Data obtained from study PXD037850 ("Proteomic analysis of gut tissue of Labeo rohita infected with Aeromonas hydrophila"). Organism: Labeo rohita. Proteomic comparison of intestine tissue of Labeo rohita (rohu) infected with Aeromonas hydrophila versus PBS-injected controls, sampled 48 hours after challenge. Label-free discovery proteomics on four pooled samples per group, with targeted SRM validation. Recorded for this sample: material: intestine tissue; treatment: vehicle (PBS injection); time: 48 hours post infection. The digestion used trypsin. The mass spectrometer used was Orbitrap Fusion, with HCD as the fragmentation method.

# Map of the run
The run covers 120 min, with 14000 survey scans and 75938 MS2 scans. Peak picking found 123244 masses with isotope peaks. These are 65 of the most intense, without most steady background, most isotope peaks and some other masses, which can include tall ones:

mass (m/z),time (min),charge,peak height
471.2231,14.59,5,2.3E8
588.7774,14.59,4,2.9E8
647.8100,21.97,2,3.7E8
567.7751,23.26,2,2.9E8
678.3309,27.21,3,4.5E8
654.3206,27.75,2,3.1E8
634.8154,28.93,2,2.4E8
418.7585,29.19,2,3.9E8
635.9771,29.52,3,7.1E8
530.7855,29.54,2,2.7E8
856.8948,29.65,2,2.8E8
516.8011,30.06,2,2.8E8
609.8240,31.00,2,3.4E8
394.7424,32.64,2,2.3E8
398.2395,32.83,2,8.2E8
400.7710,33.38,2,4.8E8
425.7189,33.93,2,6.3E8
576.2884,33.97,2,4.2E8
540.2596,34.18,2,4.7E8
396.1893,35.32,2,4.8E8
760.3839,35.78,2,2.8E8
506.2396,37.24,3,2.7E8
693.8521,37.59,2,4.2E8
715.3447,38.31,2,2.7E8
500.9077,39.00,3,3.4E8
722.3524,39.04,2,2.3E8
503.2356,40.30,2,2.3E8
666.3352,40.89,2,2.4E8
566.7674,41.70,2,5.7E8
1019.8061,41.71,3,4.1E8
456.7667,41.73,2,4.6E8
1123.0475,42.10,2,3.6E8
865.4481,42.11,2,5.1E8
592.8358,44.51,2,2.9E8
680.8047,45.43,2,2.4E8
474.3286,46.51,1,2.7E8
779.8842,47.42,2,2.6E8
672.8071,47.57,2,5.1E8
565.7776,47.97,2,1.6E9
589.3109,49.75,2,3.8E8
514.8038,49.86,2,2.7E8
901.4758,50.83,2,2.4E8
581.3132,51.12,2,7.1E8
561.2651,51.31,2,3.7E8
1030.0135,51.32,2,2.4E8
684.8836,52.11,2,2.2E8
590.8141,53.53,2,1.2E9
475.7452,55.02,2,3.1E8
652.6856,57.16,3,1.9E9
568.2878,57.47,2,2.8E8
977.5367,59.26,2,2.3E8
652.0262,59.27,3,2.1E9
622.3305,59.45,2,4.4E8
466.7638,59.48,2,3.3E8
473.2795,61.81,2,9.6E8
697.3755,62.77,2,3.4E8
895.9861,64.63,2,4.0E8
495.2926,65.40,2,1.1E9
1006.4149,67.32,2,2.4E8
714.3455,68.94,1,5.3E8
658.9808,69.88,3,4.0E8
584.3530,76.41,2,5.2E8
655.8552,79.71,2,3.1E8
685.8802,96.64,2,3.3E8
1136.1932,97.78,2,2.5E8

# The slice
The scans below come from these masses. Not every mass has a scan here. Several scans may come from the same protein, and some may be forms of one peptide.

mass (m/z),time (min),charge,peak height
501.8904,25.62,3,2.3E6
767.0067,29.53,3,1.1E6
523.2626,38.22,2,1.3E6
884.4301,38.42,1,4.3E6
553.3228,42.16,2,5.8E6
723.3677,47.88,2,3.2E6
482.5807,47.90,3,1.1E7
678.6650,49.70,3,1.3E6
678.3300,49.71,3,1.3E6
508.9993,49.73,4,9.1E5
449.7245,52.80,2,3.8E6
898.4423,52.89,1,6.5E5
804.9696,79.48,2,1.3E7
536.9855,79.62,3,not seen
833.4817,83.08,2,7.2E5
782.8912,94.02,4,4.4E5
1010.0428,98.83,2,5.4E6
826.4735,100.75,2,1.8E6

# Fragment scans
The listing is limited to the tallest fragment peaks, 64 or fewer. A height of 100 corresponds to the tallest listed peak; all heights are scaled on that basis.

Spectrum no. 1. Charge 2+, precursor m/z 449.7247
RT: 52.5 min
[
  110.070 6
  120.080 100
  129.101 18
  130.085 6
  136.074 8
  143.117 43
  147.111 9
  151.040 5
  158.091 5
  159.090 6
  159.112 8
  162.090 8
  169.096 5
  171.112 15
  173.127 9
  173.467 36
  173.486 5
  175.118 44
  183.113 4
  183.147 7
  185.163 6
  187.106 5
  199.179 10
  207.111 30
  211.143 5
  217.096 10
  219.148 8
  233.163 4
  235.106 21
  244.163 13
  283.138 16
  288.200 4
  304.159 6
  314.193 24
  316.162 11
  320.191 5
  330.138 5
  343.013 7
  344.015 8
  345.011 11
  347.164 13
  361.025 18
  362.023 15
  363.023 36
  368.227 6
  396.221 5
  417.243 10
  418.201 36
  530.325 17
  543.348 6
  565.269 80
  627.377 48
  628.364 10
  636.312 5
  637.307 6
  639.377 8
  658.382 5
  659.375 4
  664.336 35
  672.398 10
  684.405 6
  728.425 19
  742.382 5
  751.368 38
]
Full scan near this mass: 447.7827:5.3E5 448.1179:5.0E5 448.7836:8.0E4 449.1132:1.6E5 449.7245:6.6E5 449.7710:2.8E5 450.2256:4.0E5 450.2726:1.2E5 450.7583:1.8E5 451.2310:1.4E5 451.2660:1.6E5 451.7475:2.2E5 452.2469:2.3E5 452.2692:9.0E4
Fragment matches:
- y1, 175.12
- y3, 347.16
- y4, 418.20
- y5, 565.27
- y5^2, 283.14
- y6, 664.34
- y7, 751.37
- b2, 235.11
- y1-NH3, 158.09
- y3-NH3, 330.14
- b2-H2O, 217.10
- b3-H2O, 316.16
- a2, 207.11
- internal SV-CO, 159.11
- internal SV-H2O, 169.10
- internal SV, 187.11
- imm(F), 120.08
Proposed sequence: FSVFAGDR
Estimated confidence: secure, 99%
Competing matches: none close
From: Spondin-2 (H4Q32_021330, A0ABQ8M5W5)

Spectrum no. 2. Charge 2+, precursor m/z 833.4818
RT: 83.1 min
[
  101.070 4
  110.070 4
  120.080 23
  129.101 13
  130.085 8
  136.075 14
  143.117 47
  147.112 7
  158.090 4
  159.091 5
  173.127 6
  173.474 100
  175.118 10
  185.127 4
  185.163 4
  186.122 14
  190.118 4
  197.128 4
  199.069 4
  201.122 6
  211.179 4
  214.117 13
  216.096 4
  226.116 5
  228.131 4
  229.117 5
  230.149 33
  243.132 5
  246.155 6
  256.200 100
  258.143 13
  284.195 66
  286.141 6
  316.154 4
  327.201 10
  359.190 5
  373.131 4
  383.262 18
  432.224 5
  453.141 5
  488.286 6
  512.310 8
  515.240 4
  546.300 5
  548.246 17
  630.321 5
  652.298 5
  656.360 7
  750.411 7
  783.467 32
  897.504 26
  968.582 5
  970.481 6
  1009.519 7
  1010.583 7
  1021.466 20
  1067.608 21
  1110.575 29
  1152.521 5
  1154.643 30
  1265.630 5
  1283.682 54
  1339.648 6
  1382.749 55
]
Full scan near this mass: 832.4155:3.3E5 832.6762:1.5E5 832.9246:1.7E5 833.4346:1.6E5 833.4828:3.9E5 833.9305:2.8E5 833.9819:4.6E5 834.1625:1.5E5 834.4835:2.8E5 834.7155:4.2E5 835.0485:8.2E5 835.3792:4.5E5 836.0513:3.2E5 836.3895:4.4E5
Fragment matches:
- y1, 175.12
- y2, 246.16
- y4, 488.29
- y7, 783.47
- y8, 897.50
- y9, 1010.58
- y10, 1067.61
- y11, 1154.64
- y12, 1283.68
- y13, 1382.75
- b2, 284.20
- b3, 383.26
- b4, 512.31
- b6, 656.36
- y1-NH3, 158.09
- a1, 143.12
- a2, 256.20
- internal PV, 197.13
- internal VE-CO, 201.12
- internal LN, 228.13
- internal VE, 229.12
- internal LE, 243.13
- internal SGL, 258.14
Proposed sequence: (cam)-LLVESGLNPVVLEAR
Estimated confidence: favoured, 65%
Competing matches: none close
From: Amine oxidase (ROHU_018650, A0A498N7T6), if the peptide is right

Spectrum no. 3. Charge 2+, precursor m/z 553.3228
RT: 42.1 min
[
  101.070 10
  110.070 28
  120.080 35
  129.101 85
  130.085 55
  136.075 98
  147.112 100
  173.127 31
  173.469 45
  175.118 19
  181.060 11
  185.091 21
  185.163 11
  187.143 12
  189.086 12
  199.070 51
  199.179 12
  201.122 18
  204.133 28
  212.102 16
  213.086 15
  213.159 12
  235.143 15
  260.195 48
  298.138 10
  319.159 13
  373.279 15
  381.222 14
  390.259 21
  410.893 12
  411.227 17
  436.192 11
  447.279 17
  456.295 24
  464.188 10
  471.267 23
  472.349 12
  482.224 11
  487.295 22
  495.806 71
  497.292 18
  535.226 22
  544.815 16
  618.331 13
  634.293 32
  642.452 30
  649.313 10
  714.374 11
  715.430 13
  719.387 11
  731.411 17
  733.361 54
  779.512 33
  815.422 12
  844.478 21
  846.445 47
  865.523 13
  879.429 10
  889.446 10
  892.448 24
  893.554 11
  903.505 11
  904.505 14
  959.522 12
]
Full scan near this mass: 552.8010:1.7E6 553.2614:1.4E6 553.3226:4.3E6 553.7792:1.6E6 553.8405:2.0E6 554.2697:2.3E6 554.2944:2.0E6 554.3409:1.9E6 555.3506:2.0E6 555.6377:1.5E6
Fragment matches:
- y1, 147.11
- y2, 260.20
- y3, 373.28
- y4, 472.35
- y6, 642.45
- y7, 779.51
- y7^2, 390.26
- y8, 893.55
- y8^2, 447.28
- y9^2, 495.81
- b2, 213.09
- b4, 464.19
- b5, 535.23
- b6, 634.29
- b7, 733.36
- b8, 846.45
- b9, 959.52
- y1-H2O, 129.10
- y1-NH3, 130.09
- y9-NH3^2, 487.30
- b9-H2O^2, 471.27
- a2, 185.09
- a4, 436.19
- internal VL-CO, 185.16
- internal PN, 212.10
- internal VL, 213.16
- internal PNHAVV, 618.33
- imm(H), 110.07
Proposed sequence: DPNHAVVLLK
Estimated confidence: secure, 99%
Competing matches: none close
From: Spondin-2 (H4Q32_021330, A0ABQ8M5W5)

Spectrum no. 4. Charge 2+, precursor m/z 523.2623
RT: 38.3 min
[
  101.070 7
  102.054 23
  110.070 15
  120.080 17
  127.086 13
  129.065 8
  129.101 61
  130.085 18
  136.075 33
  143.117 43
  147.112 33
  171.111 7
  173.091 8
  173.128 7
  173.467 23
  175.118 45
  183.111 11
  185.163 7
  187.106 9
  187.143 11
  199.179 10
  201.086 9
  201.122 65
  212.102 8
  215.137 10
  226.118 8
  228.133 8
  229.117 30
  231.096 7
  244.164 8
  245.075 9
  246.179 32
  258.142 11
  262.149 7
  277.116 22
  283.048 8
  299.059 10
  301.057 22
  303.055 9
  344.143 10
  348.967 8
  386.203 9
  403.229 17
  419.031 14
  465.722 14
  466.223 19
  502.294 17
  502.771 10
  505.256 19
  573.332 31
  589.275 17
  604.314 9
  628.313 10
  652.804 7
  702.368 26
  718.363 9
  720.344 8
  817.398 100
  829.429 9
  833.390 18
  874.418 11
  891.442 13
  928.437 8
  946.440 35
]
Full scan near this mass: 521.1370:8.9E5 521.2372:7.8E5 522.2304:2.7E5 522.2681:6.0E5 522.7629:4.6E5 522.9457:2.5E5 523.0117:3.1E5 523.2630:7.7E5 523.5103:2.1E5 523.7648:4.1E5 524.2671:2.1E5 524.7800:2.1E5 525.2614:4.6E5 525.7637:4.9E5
Fragment matches:
- y1, 175.12
- y3, 403.23
- y4, 502.29
- y5, 573.33
- y6, 702.37
- y7, 817.40
- y8, 946.44
- b2, 229.12
- b3, 344.14
- y3-NH3, 386.20
- y8-H2O, 928.44
- a2, 201.12
- imm(E), 102.05
Proposed sequence: VEDEAVLDR
Estimated confidence: secure, 99%
Competing matches: none close
From: Electrogenic sodium bicarbonate cotransporter 1-like isoform X6 (ROHU_010126, A0A498M049)

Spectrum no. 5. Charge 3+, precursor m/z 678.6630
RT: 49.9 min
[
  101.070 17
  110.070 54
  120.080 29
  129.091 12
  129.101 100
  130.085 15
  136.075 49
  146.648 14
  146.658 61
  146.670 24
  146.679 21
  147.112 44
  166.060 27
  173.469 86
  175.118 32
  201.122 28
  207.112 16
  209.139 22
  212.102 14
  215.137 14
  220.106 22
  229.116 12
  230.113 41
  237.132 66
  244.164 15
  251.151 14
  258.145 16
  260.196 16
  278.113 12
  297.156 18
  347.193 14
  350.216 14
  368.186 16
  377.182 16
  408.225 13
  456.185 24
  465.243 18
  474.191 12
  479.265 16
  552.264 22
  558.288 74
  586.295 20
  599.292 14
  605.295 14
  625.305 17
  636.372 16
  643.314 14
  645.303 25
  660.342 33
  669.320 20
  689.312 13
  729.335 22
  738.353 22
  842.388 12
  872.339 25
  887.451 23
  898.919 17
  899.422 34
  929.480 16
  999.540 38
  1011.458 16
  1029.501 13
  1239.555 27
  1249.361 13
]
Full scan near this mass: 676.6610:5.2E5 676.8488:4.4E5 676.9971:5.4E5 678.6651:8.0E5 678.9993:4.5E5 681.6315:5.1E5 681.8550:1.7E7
Fragment matches:
- y1, 147.11
- y3, 347.19
- y5, 558.29
- y8, 887.45
- y15^2, 842.39
- y16^2, 898.92
- y17^3, 645.30
- b2, 237.13
- b3, 350.22
- b4, 465.24
- b13^2, 738.35
- y1-H2O, 129.10
- y1-NH3, 130.09
- y2-H2O, 258.15
- b13-H2O^2, 729.34
- a2, 209.14
- imm(Q), 101.07
- imm(H), 110.07
- y16^2 13C, 899.42
Proposed sequence: VHLDVQMGEHTIDPNAEK picked at isotope +1
Estimated confidence: probable, 85%
Competing matches: none close
From: Spondin-2 (H4Q32_021330, A0ABQ8M5W5)

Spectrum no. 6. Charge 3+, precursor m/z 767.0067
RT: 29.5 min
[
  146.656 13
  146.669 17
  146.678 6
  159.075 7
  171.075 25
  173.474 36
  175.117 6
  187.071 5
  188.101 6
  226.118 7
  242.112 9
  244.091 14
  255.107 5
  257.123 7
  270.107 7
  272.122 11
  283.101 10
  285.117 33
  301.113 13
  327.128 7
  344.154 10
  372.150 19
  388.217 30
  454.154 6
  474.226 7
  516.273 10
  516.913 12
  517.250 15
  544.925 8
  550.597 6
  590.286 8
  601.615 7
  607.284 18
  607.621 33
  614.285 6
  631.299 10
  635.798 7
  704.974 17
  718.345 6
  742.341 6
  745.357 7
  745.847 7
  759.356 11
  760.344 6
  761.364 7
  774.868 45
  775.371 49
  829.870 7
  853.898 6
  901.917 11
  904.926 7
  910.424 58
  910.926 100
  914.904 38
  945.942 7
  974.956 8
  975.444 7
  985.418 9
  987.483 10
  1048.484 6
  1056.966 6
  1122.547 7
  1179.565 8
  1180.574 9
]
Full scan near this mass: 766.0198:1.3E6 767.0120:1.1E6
Fragment matches: none
Proposed sequence: unidentified

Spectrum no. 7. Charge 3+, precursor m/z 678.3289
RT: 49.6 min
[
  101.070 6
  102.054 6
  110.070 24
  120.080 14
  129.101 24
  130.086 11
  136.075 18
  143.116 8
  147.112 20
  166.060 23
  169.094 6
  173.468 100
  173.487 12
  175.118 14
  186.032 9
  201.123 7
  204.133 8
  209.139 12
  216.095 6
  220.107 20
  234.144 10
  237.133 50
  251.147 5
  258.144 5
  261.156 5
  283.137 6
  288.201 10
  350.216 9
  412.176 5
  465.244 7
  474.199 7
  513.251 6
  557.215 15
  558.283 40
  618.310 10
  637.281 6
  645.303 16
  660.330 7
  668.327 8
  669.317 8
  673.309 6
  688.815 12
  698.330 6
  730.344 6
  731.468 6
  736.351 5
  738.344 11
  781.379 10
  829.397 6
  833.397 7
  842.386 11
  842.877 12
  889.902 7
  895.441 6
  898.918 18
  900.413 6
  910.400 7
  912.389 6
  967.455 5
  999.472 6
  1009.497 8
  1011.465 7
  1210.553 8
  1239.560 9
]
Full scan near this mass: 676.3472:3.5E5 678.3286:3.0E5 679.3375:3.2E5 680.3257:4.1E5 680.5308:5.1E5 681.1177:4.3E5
Fragment matches:
- y1, 147.11
- y5, 558.28
- y6, 673.31
- y11, 1210.55
- y15^2, 842.39
- y16^2, 898.92
- y17^2, 967.46
- y17^3, 645.30
- b2, 237.13
- b3, 350.22
- b4, 465.24
- b13^2, 738.34
- y1-H2O, 129.10
- y1-NH3, 130.09
- y2-H2O, 258.14
- a2, 209.14
- internal PNA, 283.14
- internal PNAE, 412.18
- internal DVQM, 474.20
- imm(Q), 101.07
- imm(E), 102.05
- imm(H), 110.07
Proposed sequence: VHLDVQMGEHTIDPNAEK
Estimated confidence: secure, 99%
Competing matches: none close
From: Spondin-2 (H4Q32_021330, A0ABQ8M5W5)

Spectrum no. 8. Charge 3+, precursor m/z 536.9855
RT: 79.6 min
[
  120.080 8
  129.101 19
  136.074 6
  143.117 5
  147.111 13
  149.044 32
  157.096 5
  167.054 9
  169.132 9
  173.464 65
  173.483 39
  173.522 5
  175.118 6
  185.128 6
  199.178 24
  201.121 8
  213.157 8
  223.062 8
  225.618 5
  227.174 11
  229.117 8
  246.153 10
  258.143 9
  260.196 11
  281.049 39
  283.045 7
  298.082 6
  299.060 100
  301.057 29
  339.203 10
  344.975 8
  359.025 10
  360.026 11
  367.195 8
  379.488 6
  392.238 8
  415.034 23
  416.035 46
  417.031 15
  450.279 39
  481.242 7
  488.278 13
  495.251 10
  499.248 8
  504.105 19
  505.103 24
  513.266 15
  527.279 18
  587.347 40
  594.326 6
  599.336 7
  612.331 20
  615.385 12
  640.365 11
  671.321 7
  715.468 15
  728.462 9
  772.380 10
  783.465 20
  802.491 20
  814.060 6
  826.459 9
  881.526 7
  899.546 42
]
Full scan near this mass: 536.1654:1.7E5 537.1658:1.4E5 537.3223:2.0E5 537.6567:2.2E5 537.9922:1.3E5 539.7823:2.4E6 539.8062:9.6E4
Fragment matches:
- y1, 175.12
- y2, 246.15
- y4, 488.28
- y5, 587.35
- y7, 783.47
- y7^2, 392.24
- b2, 227.17
- b6, 599.34
- b8, 826.46
- a2, 199.18
Proposed sequence: LLVESGLNPVVLEAR
Estimated confidence: probable, 90%
Competing matches: none close
From: Amine oxidase (ROHU_018650, A0A498N7T6)
Apparently also in the isolation window: QAAIEVVPSASALIIK, charge 3, m/z 537.32; its peaks: y1 147.11, y2 260.20, b5 513.27, b6 612.33, y7 715.47, y9 899.55

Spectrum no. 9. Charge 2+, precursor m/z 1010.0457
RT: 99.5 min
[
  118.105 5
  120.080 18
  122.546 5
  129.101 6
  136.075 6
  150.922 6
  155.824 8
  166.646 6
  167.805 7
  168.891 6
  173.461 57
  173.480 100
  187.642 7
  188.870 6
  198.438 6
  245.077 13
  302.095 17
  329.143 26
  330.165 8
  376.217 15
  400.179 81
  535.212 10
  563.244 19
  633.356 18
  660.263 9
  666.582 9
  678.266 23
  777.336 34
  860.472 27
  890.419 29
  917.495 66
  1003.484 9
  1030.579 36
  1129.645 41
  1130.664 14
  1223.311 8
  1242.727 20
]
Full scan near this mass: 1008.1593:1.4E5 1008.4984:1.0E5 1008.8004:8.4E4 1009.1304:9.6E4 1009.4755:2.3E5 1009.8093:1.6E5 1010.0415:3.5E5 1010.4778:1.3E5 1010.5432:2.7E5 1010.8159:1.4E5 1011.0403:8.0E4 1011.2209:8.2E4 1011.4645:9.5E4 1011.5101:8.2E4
Fragment matches:
- y4, 376.22
- y7, 633.36
- y10, 860.47
- y11, 917.50
- y12, 1030.58
- y13, 1129.65
- y14, 1242.73
- b3, 329.14
- b4, 400.18
- b5, 563.24
- b6, 678.27
- b7, 777.34
- b8, 890.42
- y1-H2O, 129.10
- b6-H2O, 660.26
- imm(Y), 136.08
Proposed sequence: (ac)-TANAYDVIVIGGGISGLSAAK
Estimated confidence: secure, 99%
Competing matches: none close
From: Amine oxidase (ROHU_018650, A0A498N7T6)

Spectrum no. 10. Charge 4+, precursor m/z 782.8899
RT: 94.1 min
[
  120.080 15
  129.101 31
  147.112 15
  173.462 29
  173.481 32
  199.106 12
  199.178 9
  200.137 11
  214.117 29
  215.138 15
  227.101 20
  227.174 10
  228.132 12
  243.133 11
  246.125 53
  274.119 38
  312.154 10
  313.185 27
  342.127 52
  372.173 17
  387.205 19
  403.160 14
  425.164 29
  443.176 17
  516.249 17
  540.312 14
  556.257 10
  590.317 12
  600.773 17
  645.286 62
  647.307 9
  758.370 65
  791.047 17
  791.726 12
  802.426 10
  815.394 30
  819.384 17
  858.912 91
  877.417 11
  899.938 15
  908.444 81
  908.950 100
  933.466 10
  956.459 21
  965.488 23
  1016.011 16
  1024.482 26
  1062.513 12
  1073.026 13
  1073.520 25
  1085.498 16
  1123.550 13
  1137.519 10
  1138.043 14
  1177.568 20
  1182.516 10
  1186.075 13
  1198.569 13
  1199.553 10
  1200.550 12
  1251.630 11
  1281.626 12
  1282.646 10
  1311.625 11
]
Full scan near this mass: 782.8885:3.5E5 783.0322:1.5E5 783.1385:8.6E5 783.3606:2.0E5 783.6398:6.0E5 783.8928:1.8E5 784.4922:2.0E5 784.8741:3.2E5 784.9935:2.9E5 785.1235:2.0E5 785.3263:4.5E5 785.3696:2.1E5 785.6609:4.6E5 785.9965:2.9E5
Fragment matches:
- y1, 147.11
- y6, 819.38
- y7, 956.46
- y8, 1085.50
- y9, 1198.57
- y13^2, 815.39
- y14^2, 858.91
- y15^2, 908.44
- y18^2, 1073.03
- y20^2, 1186.08
- y20^3, 791.05
- b2, 274.12
- b3, 387.21
- b4, 516.25
- b5, 645.29
- b6, 758.37
- b10, 1200.55
- y1-H2O, 129.10
- y15-NH3^2, 899.94
- y20-NH3^2, 1177.57
- b10-H2O, 1182.52
- a2, 246.13
- internal PE-CO, 199.11
- internal II-CO, 199.18
- internal TL, 215.14
- internal PE, 227.10
- internal II, 227.17
- internal IE, 243.13
- internal PED, 342.13
- internal IEE, 372.17
- internal PEDT, 443.18
- internal PEDTL, 556.26
- imm(F), 120.08
- y15^2 13C, 908.95
- y18^2 13C, 1073.52
Proposed sequence: C(cam)IIEEIPEDTLVSGNFLLEHWDENKK
Estimated confidence: secure, 99%
Competing matches: none close
From: Spondin-2 (H4Q32_021330, A0ABQ8M5W5)

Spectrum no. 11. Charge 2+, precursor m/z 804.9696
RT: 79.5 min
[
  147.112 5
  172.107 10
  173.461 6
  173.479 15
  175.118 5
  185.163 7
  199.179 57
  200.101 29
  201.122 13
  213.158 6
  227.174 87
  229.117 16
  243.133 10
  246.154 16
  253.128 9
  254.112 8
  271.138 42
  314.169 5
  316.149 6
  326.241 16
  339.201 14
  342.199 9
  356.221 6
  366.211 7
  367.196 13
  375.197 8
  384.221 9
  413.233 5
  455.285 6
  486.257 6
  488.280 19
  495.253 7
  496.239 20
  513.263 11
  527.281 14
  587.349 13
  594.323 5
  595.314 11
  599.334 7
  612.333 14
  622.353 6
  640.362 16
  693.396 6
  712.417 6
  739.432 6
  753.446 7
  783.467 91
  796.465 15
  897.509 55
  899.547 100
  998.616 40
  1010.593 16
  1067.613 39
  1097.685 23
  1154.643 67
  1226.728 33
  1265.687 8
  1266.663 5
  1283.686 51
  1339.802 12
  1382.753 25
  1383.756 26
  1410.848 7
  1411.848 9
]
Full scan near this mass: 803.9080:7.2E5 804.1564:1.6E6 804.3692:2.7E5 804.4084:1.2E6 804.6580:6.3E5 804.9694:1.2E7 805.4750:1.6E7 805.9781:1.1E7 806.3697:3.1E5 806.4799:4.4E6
The same neutral mass as scan 8, at another charge and at about the same time. The peaks in common include that scan's b2, b6, y1, y2, y4, y5 and y7.
Fragment matches:
- y1, 175.12
- y2, 246.15
- y3, 375.20
- y4, 488.28
- y5, 587.35
- y7, 783.47
- y8, 897.51
- y9, 1010.59
- y10, 1067.61
- y11, 1154.64
- y12, 1283.69
- y13, 1382.75
- b2, 227.17
- b3, 326.24
- b4, 455.29
- b6, 599.33
- b7, 712.42
- y12-H2O, 1265.69
- y12-NH3, 1266.66
- a2, 199.18
- internal LV-CO, 185.16
- internal VE-CO, 201.12
- internal LV, 213.16
- internal VE, 229.12
- internal LE, 243.13
- internal LEA, 314.17
- internal VES, 316.15
- internal LVE, 342.20
- y13 13C, 1383.76
Proposed sequence: LLVESGLNPVVLEAR
Estimated confidence: secure, 99%
Competing matches: none close
From: Amine oxidase (ROHU_018650, A0A498N7T6)
Apparently also in the isolation window: QAAIEVVPSASALIIK, charge 2, m/z 805.48; its peaks: y1 147.11, b2 200.10, b3 271.14, b4 384.22, b5 513.26, b6 612.33, y9 899.55, y10 998.62, y11 1097.69, y12 1226.73, y13 1339.80, y14 1410.85

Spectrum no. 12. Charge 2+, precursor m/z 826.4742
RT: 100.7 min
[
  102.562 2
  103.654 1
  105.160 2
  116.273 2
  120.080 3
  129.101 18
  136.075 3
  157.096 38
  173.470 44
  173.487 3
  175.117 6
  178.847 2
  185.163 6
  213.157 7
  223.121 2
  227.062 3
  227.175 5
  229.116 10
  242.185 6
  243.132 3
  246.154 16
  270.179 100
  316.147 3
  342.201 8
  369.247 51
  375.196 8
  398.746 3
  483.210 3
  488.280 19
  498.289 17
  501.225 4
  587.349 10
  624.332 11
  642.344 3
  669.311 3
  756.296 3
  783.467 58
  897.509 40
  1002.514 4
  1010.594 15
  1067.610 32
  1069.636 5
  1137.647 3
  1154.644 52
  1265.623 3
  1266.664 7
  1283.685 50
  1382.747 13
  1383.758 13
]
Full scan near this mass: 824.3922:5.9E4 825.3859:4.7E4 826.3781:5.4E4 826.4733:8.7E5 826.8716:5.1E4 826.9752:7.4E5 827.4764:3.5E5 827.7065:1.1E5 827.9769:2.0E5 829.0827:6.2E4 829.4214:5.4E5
Against scan 8, this peptide measures about 43.00 Da heavier. The peaks in common include that scan's y1, y2, y4, y5 and y7. Moved by the same mass: that scan's b2 to 270.18, b6 to 642.34.
Fragment matches:
- y1, 175.12
- y2, 246.15
- y3, 375.20
- y4, 488.28
- y5, 587.35
- y7, 783.47
- y8, 897.51
- y9, 1010.59
- y10, 1067.61
- y11, 1154.64
- y12, 1283.69
- y13, 1382.75
- b1, 157.10
- b2, 270.18
- b3, 369.25
- b4, 498.29
- b6, 642.34
- y12-NH3, 1266.66
- b6-H2O, 624.33
- a1, 129.10
- a2, 242.19
- internal LV-CO, 185.16
- internal LV, 213.16
- internal VE, 229.12
- internal LE, 243.13
- internal VES, 316.15
- internal LVE, 342.20
- y13 13C, 1383.76
Proposed sequence: (carb)-LLVESGLNPVVLEAR
Estimated confidence: probable, 90%
Competing matches: none close
From: Amine oxidase (ROHU_018650, A0A498N7T6)

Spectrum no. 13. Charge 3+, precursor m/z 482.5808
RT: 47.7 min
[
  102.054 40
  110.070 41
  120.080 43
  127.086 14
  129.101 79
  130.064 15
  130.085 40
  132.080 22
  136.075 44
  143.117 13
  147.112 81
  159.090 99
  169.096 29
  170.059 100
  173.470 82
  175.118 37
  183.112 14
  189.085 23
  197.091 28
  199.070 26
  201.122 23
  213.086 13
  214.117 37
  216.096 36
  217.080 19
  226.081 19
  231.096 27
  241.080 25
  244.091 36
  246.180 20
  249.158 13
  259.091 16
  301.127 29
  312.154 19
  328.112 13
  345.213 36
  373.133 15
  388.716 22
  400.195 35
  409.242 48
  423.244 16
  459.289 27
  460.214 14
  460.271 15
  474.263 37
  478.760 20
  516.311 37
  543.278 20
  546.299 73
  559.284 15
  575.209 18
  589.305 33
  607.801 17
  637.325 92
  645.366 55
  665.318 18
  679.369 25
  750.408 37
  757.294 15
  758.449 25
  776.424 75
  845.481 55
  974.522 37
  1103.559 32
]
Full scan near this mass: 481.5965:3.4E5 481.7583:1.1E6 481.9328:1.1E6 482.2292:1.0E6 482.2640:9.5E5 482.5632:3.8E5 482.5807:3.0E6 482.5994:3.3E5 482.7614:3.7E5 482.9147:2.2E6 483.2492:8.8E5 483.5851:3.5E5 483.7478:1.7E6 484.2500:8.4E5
Fragment matches:
- y1, 147.11
- y2, 246.18
- y3, 409.24
- y4, 546.30
- y5, 645.37
- y6, 758.45
- y7, 845.48
- y7^2, 423.24
- y8, 974.52
- y9, 1103.56
- b2, 214.12
- y1-H2O, 129.10
- y1-NH3, 130.09
- y8-H2O^2, 478.76
- y9-H2O^2, 543.28
- y10-H2O^2, 607.80
- y11-NH3^2, 665.32
- b2-NH3, 197.09
- internal NEE, 373.13
- internal VHY, 400.20
- imm(E), 102.05
- imm(H), 110.07
- imm(Y), 136.08
Proposed sequence: VNEEESLVHYVK
Estimated confidence: secure, 99%
Competing matches: none close
From: Amine oxidase (ROHU_018650, A0A498N7T6)

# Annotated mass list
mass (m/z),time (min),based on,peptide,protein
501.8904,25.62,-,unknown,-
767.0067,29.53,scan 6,unknown,-
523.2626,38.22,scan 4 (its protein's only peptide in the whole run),VEDEAVLDR,Electrogenic sodium bicarbonate cotransporter 1-like isoform X6 (A0A498M049) (rests on one peptide)
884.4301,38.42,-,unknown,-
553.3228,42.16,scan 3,DPNHAVVLLK,Spondin-2 (A0ABQ8M5W5)
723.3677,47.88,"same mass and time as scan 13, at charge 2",VNEEESLVHYVK,Amine oxidase (A0A498N7T6)
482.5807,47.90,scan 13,VNEEESLVHYVK,Amine oxidase (A0A498N7T6)
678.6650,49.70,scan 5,VHLDVQMGEHTIDPNAEK picked at isotope +1,Spondin-2 (A0ABQ8M5W5)
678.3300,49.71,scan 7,VHLDVQMGEHTIDPNAEK,Spondin-2 (A0ABQ8M5W5)
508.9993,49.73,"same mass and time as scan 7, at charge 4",VHLDVQMGEHTIDPNAEK,Spondin-2 (A0ABQ8M5W5)
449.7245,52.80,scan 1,FSVFAGDR,Spondin-2 (A0ABQ8M5W5)
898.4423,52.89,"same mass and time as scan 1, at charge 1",FSVFAGDR,Spondin-2 (A0ABQ8M5W5)
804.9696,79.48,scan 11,LLVESGLNPVVLEAR,Amine oxidase (A0A498N7T6)
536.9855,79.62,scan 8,LLVESGLNPVVLEAR,Amine oxidase (A0A498N7T6)
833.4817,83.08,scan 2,(cam)-LLVESGLNPVVLEAR (uncertain),"Amine oxidase (A0A498N7T6), if the peptide is right"
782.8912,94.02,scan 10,C(cam)IIEEIPEDTLVSGNFLLEHWDENKK,Spondin-2 (A0ABQ8M5W5)
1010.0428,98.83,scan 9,(ac)-TANAYDVIVIGGGISGLSAAK,Amine oxidase (A0A498N7T6)
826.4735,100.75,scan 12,(carb)-LLVESGLNPVVLEAR,Amine oxidase (A0A498N7T6)

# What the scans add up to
- Scans 1, 3, 5, 7 and 10: 4 peptides of Spondin-2 (H4Q32_021330, A0ABQ8M5W5). These scans cover residues 364-389, 403-412, 441-448 and 451-468 of its 792 residues.
- Scans 8, 9, 11, 12 and 13: 3 peptides of Amine oxidase (ROHU_018650, A0A498N7T6). These scans cover residues 2-37 and 83-94 of its 501 residues. Scan 2 may belong here too.